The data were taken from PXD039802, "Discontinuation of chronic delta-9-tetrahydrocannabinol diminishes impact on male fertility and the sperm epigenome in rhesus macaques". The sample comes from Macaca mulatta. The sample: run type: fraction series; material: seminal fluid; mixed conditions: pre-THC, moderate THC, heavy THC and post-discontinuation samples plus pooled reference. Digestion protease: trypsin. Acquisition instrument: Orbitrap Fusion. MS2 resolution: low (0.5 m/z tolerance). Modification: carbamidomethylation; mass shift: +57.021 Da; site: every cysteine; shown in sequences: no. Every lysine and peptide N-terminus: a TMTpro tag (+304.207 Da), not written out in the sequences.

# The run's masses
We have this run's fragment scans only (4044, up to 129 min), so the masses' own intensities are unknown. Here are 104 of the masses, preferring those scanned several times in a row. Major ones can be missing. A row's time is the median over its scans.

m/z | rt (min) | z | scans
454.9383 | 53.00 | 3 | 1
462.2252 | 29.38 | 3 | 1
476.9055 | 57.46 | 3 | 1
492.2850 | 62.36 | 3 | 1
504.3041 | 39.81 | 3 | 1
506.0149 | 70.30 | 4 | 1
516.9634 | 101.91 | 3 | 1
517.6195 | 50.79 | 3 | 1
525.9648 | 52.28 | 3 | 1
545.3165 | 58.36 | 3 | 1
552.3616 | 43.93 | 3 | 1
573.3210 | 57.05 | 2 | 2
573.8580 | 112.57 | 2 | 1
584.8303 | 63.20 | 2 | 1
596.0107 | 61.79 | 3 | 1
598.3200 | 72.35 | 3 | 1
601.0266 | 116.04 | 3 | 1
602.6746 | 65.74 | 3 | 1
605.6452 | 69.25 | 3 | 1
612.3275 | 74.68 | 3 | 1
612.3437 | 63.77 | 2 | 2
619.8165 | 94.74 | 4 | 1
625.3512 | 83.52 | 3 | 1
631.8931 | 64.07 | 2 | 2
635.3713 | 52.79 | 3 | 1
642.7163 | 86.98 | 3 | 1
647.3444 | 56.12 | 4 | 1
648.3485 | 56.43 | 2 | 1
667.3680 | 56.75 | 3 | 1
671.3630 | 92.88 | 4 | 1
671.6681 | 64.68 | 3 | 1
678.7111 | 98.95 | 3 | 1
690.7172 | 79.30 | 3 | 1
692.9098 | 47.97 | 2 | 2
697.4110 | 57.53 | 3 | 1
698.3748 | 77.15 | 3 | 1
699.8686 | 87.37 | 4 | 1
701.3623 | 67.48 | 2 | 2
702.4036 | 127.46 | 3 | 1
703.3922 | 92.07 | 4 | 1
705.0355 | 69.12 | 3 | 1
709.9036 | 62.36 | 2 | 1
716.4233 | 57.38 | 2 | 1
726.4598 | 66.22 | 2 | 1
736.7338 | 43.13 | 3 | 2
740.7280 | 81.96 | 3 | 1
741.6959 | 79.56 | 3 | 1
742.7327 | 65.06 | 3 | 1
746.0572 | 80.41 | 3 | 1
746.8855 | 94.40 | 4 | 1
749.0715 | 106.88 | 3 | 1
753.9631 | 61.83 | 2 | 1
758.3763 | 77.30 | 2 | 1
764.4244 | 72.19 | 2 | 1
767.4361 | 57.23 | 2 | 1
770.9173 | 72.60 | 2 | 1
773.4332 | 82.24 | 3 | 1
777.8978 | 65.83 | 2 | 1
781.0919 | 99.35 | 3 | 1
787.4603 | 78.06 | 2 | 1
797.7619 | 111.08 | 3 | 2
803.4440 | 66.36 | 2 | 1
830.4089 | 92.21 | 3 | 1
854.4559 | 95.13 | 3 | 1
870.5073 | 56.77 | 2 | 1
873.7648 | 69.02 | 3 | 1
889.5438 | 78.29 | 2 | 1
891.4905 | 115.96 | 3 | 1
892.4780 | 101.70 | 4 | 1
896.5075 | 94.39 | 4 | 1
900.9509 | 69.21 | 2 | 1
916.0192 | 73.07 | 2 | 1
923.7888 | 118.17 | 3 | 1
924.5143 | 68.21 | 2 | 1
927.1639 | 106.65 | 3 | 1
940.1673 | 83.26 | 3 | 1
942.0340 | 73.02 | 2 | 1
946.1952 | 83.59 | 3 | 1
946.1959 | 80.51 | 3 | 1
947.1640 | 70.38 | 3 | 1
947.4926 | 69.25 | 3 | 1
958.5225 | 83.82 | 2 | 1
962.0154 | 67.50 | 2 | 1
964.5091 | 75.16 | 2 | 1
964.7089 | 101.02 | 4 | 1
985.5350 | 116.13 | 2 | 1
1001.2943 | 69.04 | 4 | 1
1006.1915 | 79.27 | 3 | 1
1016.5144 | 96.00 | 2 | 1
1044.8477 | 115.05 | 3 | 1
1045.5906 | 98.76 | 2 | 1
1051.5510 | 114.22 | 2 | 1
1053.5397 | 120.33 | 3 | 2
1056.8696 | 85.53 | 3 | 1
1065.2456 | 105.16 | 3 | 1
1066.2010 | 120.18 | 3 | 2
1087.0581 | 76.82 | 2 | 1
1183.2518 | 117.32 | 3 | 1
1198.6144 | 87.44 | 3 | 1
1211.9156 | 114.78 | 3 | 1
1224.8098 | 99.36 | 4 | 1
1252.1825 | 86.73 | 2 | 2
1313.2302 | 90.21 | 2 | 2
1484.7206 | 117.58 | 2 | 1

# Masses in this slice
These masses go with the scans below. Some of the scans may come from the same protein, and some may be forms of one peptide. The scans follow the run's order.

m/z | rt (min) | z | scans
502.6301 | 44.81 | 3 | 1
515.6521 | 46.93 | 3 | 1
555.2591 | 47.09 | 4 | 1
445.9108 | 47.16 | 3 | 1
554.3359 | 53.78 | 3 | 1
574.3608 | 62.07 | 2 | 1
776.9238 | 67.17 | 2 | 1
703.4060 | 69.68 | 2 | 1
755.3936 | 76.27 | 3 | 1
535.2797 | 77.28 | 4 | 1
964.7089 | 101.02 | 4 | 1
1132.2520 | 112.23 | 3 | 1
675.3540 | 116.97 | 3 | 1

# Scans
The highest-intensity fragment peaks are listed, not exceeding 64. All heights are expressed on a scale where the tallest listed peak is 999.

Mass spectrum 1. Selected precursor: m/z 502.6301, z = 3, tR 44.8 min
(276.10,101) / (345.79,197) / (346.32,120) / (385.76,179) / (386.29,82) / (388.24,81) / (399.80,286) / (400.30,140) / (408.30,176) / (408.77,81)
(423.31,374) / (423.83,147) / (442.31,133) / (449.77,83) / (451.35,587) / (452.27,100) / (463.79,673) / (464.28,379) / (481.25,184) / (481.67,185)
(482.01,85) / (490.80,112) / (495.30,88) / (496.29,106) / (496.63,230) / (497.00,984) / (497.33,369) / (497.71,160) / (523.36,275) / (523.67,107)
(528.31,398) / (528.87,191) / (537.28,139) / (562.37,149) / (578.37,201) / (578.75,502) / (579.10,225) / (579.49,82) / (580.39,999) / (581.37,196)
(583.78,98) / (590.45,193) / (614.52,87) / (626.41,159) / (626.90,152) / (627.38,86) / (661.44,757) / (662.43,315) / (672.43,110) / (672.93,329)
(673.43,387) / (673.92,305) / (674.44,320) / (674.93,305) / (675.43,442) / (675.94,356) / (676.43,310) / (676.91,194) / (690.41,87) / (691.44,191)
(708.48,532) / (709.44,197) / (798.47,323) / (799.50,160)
ID: WVAHQEK
Est. probability: 99%
Annotation:
ion	m/z
b_4++	399.80
y_4++	423.31
y_1	451.35
y_1 iso1	452.27
b_5++	463.79
parent-H2O+++	497.00
b_6++	528.31
a_2 or y_2-H2O	562.37
y_2	580.39
y_2 iso1	581.37
b_2	590.45
b_3	661.44
b_3 iso1	662.43
y_3-H2O	690.41
y_3-NH3	691.44
y_3	708.48
y_3 iso1	709.44
b_4	798.47
b_4 iso1	799.50

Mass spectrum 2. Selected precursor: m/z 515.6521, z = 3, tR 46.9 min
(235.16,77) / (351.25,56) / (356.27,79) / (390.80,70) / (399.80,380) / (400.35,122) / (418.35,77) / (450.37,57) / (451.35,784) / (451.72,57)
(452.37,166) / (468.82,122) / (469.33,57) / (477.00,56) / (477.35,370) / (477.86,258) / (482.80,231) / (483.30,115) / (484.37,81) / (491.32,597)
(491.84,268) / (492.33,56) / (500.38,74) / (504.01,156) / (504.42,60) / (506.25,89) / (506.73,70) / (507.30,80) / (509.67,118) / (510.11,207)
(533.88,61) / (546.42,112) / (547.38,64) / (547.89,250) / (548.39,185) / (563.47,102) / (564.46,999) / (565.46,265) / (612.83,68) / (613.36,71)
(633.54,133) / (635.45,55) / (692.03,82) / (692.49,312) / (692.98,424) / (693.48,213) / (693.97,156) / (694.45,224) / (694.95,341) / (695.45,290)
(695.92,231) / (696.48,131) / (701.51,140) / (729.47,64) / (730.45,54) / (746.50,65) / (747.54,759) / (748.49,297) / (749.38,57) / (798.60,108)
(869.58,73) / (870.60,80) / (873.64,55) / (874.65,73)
ID: LQSNPHLK
Est. probability: 99%
Annotation:
ion	m/z
y_4++	399.80
b_1	418.35
y_1	451.35
b_6++	491.32
y_6++	500.38
b_2	546.42
b_7++	547.89
y_2	564.46
y_2 iso1	565.46
b_3	633.54
y_3	701.51
b_4-H2O	729.47
b_4	747.54
b_4 iso1	748.49
y_4	798.60

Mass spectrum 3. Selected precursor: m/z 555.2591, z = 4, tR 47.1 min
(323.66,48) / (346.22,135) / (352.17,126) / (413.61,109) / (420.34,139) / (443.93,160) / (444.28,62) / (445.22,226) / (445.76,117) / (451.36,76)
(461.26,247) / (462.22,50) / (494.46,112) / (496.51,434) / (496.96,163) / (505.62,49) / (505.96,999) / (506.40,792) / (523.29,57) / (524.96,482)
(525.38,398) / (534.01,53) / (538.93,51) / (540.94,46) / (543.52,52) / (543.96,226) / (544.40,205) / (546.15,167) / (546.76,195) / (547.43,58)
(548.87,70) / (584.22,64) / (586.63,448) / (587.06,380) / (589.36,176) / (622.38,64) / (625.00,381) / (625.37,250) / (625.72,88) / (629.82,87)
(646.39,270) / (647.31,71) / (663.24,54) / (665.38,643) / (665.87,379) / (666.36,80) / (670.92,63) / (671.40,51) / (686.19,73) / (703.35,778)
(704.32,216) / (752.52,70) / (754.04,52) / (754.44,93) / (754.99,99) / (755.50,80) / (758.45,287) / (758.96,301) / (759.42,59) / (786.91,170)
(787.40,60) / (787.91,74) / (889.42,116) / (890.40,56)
ID: RPHCGWCAWGGQDGGGR
Est. probability: 99%
Annotation:
ion	m/z
y_4	346.22
y_8++	352.17
y_9++	445.22
y_5 or b_1	461.26
b_9+++	505.96
b_10+++	524.96
y_16+++ or b_12+++	586.63
y_6	589.36
b_13+++	625.00
b_7++	629.82
y_7	646.39
y_7 iso1	647.31
b_8++	665.38
y_8	703.35
y_8 iso1	704.32
b_9++	758.45
b_10++	786.91
y_9	889.42
y_9 iso1	890.40

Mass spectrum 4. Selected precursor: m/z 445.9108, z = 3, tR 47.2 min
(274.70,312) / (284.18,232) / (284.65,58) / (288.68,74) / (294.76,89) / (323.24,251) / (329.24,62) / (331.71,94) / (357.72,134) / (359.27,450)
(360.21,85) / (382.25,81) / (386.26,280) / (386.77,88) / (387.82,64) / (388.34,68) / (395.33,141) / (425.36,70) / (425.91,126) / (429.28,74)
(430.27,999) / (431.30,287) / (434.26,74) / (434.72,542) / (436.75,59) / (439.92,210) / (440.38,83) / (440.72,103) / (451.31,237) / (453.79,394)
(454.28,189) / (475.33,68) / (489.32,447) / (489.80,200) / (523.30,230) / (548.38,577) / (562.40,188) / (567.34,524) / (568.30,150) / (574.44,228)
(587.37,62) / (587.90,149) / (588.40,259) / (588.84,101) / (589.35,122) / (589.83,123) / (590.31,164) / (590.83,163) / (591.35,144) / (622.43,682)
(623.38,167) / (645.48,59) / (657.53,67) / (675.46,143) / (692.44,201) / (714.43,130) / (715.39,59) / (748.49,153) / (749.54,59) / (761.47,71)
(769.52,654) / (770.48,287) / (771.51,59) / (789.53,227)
ID: SMVFHAPSR
Est. probability: 98%
Annotation:
ion	m/z
y_5++	284.18
y_6++	357.72
y_3	359.27
y_3 iso1	360.21
y_4	430.27
y_4 iso1	431.30
b_5++	453.79
b_6++	489.32
b_2	523.30
y_5	567.34
y_5 iso1	568.30
b_3	622.43
b_3 iso1	623.38
y_6	714.43
y_6 iso1	715.39
b_4	769.52
b_4 iso1	770.48

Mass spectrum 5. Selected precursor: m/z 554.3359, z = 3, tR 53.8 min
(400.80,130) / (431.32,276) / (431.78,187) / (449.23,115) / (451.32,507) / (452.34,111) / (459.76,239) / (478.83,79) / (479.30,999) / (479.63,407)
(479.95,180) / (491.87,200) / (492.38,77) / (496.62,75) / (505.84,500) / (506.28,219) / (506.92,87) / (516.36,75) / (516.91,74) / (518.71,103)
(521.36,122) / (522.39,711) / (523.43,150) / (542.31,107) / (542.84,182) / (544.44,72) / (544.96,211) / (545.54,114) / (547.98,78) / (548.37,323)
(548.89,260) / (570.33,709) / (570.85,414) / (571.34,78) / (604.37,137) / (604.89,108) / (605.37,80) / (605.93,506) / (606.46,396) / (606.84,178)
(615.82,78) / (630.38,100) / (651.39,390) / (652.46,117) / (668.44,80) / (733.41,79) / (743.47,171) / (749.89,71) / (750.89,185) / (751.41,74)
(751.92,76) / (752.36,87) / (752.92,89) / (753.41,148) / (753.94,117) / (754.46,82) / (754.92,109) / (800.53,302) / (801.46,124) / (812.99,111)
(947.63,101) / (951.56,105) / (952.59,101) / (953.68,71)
ID: HTSLGPLEAK
Est. probability: 99%
Annotation:
ion	m/z
b_5++	400.80
y_5++	431.32
b_6++	449.23
y_1	451.32
y_1 iso1	452.34
y_6++	459.76
b_7++	505.84
y_7++	516.36
y_2	522.39
y_2 iso1	523.43
parent-H2O+++	548.37
b_8++	570.33
b_9++	605.93
b_3	630.38
y_3	651.39
y_3 iso1	652.46
b_4	743.47
b_5	800.53
b_5 iso1	801.46

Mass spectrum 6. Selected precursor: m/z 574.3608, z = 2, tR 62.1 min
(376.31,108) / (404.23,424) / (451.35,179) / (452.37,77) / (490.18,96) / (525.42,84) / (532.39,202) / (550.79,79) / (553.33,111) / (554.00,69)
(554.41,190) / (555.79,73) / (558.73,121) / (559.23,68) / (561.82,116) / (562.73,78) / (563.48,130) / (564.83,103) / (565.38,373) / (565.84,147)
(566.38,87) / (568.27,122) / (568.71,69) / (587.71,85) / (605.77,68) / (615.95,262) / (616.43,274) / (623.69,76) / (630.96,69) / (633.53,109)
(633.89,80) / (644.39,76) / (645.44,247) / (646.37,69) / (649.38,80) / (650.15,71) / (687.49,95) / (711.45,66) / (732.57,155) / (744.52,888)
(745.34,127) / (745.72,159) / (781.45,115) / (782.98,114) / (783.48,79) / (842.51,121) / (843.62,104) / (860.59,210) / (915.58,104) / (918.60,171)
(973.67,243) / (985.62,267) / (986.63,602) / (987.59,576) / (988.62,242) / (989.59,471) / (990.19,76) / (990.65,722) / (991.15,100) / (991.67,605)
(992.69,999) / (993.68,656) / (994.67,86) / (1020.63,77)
ID: VGALSQLR
Est. probability: 99%
Annotation:
ion	m/z
a_1	376.31
b_1	404.23
b_3	532.39
parent-H2O++	565.38
y_5	616.43
b_4	645.44
b_4 iso1	646.37
y_6	687.49
b_5	732.57
y_7	744.52
y_7 iso1	745.34
b_6-H2O	842.51
b_6	860.59
b_7	973.67

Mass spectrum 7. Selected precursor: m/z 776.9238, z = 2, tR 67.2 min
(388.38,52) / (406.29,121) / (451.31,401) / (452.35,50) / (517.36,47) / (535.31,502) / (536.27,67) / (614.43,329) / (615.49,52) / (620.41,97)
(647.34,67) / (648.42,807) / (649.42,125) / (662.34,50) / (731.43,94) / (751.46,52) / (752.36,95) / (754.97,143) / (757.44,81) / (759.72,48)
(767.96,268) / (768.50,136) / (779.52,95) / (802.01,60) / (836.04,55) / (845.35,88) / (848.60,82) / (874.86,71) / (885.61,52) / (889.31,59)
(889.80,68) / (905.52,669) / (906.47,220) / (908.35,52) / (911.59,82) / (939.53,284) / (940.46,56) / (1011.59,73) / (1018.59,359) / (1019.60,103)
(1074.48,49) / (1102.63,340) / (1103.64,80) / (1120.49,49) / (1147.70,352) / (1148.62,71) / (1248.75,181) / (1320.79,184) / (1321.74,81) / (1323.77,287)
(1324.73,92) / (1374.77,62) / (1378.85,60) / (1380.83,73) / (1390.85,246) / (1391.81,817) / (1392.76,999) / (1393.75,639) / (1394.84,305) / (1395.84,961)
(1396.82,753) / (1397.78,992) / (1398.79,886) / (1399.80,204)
ID: TEIMCYK
Est. probability: 99%
Annotation:
ion	m/z
b_1	406.29
y_1	451.31
y_1 iso1	452.35
b_2-H2O	517.36
b_2	535.31
b_2 iso1	536.27
y_2	614.43
y_2 iso1	615.49
a_3	620.41
b_3	648.42
b_3 iso1	649.42
a_4	751.46
y_3-NH3	757.44
parent-H2O++	767.96
b_4	779.52
y_4	905.52
y_4 iso1	906.47
b_5	939.53
b_5 iso1	940.46
y_5	1018.59
y_5 iso1	1019.60
a_6	1074.48
b_6	1102.63
b_6 iso1	1103.64
y_6	1147.70
y_6 iso1	1148.62

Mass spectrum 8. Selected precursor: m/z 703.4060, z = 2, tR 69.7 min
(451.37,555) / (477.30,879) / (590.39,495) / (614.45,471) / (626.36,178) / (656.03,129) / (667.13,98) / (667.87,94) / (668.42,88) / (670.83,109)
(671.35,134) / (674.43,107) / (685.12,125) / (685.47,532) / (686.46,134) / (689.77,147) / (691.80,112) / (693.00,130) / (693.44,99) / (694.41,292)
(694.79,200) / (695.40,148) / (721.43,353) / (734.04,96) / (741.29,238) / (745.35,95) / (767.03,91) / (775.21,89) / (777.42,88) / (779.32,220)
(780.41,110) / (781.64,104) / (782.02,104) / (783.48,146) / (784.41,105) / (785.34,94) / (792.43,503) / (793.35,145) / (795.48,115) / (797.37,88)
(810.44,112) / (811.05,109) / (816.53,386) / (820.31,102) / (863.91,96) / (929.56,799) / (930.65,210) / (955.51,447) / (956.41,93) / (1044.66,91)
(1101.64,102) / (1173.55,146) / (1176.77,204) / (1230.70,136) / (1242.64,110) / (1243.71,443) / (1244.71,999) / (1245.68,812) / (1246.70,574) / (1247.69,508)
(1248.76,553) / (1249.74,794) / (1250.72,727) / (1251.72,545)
ID: GDLMAYK
Est. probability: 99%
Annotation:
ion	m/z
y_1	451.37
b_2	477.30
b_3	590.39
y_2	614.45
y_3-NH3	668.42
y_3	685.47
y_3 iso1	686.46
a_4	693.44
parent-H2O++	694.41
b_4	721.43
b_5	792.43
b_5 iso1	793.35
y_4	816.53
y_5	929.56
y_5 iso1	930.65
b_6	955.51
b_6 iso1	956.41
y_6	1044.66

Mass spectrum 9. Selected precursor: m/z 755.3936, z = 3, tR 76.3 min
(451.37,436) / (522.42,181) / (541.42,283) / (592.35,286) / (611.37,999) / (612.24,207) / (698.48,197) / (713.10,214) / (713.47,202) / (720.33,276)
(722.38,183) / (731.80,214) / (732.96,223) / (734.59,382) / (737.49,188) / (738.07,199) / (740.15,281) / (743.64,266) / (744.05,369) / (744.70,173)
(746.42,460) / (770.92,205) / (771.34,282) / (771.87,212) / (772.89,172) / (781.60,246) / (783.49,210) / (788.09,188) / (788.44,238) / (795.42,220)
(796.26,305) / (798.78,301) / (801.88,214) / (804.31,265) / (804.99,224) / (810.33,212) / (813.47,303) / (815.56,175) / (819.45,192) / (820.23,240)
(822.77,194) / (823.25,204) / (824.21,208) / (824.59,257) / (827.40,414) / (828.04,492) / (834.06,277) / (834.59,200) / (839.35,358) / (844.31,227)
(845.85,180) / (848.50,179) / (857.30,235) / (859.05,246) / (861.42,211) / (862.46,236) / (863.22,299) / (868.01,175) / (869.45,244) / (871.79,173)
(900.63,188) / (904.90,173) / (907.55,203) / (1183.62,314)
ID: SYWQSQVNQDICK
Est. probability: 90%
Annotation:
ion	m/z
y_1	451.37
y_6++	541.42
b_7++	592.35
y_2	611.37
y_2 iso1	612.24
y_9++	698.48
b_9++ or a_3	713.47
b_10++	770.92
b_11++	827.40
y_4	839.35
b_4	869.45
b_12++	907.55
b_7	1183.62

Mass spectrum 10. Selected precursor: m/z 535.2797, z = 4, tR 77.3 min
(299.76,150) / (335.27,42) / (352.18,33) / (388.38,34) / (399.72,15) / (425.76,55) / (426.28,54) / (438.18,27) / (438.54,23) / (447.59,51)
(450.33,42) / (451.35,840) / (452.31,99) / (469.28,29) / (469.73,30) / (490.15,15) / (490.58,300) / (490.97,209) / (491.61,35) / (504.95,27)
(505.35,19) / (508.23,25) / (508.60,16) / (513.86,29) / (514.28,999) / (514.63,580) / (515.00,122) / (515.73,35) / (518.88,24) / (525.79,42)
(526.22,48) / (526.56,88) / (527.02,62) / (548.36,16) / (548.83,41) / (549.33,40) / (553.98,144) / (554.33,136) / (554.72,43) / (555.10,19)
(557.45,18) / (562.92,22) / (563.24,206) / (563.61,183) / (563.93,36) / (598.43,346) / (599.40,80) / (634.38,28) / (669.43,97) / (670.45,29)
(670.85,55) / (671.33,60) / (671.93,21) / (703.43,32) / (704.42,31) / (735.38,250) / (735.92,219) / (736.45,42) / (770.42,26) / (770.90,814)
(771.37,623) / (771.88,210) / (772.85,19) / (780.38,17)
ID: EHWSHDPFEAFK
Est. probability: 98%
Annotation:
ion	m/z
y_2++	299.76
y_1	451.35
y_1 iso1	452.31
b_9+++ or b_5++	490.97
b_10+++	514.28
y_2	598.43
y_2 iso1	599.40
y_3	669.43
y_3 iso1	670.45
b_9++	735.38
b_10++	770.90

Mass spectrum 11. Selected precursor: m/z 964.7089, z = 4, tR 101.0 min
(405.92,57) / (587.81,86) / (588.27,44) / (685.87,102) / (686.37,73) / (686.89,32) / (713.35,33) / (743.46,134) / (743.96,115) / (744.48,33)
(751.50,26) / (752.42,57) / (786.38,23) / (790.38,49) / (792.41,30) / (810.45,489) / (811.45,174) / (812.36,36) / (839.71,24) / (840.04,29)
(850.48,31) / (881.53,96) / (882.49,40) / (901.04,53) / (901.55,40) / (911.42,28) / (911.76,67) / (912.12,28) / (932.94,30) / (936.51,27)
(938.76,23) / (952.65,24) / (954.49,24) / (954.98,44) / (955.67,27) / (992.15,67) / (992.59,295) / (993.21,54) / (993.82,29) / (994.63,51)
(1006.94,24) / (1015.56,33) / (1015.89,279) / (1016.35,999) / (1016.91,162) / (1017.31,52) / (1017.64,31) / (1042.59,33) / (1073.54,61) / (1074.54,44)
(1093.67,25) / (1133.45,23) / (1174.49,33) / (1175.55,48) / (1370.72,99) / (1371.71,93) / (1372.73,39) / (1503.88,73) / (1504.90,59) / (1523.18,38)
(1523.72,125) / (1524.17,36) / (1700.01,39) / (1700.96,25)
ID: CYEDGIFFYHLGCHQWVSGAELAPPGTPEGR with an M+1 precursor
Est. probability: 85%
Annotation:
ion	m/z
y_7	713.35
y_8-H2O	792.41
y_8	810.45
y_8 iso1	811.45
y_9	881.53
y_9 iso1	882.49
b_22+++	992.59
y_10	994.63
b_23+++ or y_19-H2O++	1015.89
b_6	1042.59
b_23++	1523.18

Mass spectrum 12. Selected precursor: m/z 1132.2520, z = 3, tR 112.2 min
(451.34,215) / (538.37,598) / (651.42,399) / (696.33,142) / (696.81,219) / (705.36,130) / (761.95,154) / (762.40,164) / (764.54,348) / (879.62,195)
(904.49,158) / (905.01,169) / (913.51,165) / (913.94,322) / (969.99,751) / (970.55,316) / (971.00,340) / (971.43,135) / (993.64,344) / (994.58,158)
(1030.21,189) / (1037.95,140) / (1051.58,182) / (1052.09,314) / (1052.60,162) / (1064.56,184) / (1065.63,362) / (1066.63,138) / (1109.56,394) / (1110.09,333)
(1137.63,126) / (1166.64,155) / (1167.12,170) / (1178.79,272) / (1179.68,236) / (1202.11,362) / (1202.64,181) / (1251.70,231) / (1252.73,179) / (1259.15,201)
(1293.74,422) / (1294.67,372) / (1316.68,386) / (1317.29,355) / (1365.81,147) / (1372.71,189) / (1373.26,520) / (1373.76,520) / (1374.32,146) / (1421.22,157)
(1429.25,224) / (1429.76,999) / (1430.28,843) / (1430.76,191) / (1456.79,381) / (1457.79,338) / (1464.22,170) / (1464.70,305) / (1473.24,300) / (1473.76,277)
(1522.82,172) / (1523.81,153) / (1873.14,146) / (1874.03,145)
ID: YHFEALADTGISSELYDNANDLLSK
Est. probability: 99%
Annotation:
ion	m/z
y_1	451.34
y_2	538.37
y_3	651.42
b_10++	705.36
b_11++	762.40
y_4	764.54
y_5	879.62
b_14-H2O++	904.49
b_14++	913.94
b_15++	969.99
y_6	993.64
y_6 iso1	994.58
b_16++	1051.58
y_7	1064.56
b_6	1065.63
b_6 iso1	1066.63
y_8	1178.79
y_8 iso1	1179.68
b_8	1251.70
b_8 iso1	1252.73
y_9	1293.74
y_9 iso1	1294.67
b_22++	1372.71
b_23++	1429.25
y_10	1456.79
y_10 iso1	1457.79
y_24++	1464.70
b_11	1522.82
b_11 iso1	1523.81

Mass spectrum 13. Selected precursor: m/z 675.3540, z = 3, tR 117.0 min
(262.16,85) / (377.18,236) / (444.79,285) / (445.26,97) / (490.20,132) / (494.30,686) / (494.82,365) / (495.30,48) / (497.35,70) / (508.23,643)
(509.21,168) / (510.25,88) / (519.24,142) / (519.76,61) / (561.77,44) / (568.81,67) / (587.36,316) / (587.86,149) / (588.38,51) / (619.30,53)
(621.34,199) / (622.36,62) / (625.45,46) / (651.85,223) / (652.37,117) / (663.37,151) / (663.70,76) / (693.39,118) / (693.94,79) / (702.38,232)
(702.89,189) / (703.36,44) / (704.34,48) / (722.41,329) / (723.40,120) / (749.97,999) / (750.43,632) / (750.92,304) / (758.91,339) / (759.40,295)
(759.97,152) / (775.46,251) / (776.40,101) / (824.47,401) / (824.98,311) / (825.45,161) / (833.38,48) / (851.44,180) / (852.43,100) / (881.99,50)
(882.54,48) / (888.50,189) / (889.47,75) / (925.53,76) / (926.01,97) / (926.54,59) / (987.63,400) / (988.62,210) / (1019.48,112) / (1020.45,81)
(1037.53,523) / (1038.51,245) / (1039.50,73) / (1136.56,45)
ID: LDGGQLVWETLMDSR
Est. probability: 99%
Annotation:
ion	m/z
y_2	262.16
y_3	377.18
b_6++	444.79
y_4-H2O	490.20
b_7++	494.30
y_4	508.23
y_4 iso1	509.21
y_8++	519.24
y_9++	568.81
b_8++	587.36
y_5	621.34
y_5 iso1	622.36
y_10++	625.45
b_9++	651.85
b_10-H2O++	693.39
b_10++	702.38
y_6-H2O	704.34
y_6	722.41
y_6 iso1	723.40
b_11-H2O++	749.97
b_11++	758.91
b_5	775.46
b_5 iso1	776.40
b_12++	824.47
y_7-H2O	833.38
y_7	851.44
y_7 iso1	852.43
b_13++	881.99
b_6	888.50
b_6 iso1	889.47
b_14++	925.53
b_7	987.63
b_7 iso1	988.62
y_8-H2O	1019.48
y_8-H2O iso1	1020.45
y_8	1037.53
y_8 iso1	1038.51
y_9	1136.56

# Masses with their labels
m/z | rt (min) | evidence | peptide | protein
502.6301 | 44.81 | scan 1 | WVAHQEK | MEGF8
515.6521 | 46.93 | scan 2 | LQSNPHLK | Aminoacylase-1 (A0A1D5RL40)
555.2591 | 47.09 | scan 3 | RPHCGWCAWGGQDGGGR | MEGF8
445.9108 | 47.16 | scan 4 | SMVFHAPSR | MEGF8
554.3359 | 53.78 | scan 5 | HTSLGPLEAK | C8A
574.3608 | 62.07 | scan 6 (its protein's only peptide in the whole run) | VGALSQLR | C1H1orf56 (rests on one peptide)
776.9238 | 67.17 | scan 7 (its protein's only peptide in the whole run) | TEIMCYK | PATE2 (rests on one peptide)
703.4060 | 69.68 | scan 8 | GDLMAYK | MEGF8
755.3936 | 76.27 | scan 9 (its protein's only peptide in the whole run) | SYWQSQVNQDICK | HPSE (rests on one peptide)
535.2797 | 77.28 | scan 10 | EHWSHDPFEAFK | Aminoacylase-1 (A0A1D5RL40)
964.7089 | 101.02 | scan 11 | CYEDGIFFYHLGCHQWVSGAELAPPGTPEGR with an M+1 precursor | MEGF8
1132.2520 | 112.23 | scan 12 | YHFEALADTGISSELYDNANDLLSK | C8A
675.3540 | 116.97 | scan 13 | LDGGQLVWETLMDSR | MEGF8

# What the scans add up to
- Scans 1, 3, 4, 8, 11 and 13: 6 peptides of Multiple epidermal growth factor-like domains protein 8 (MEGF8, A0A1D5Q5S1). These scans cover residues 393-401, 476-506, 538-544, 772-778, 1484-1498 and 2077-2093 of its 2789 residues.
- Scans 2 and 10: 2 peptides of Aminoacylase-1 (LOC100425407, A0A1D5RL40). These scans cover residues 190-201 and 338-345 of its 509 residues.
- Scans 5 and 12: 2 peptides of Complement C8 alpha chain (C8A, F6U5Q9). These scans cover residues 215-239 and 470-479 of its 584 residues.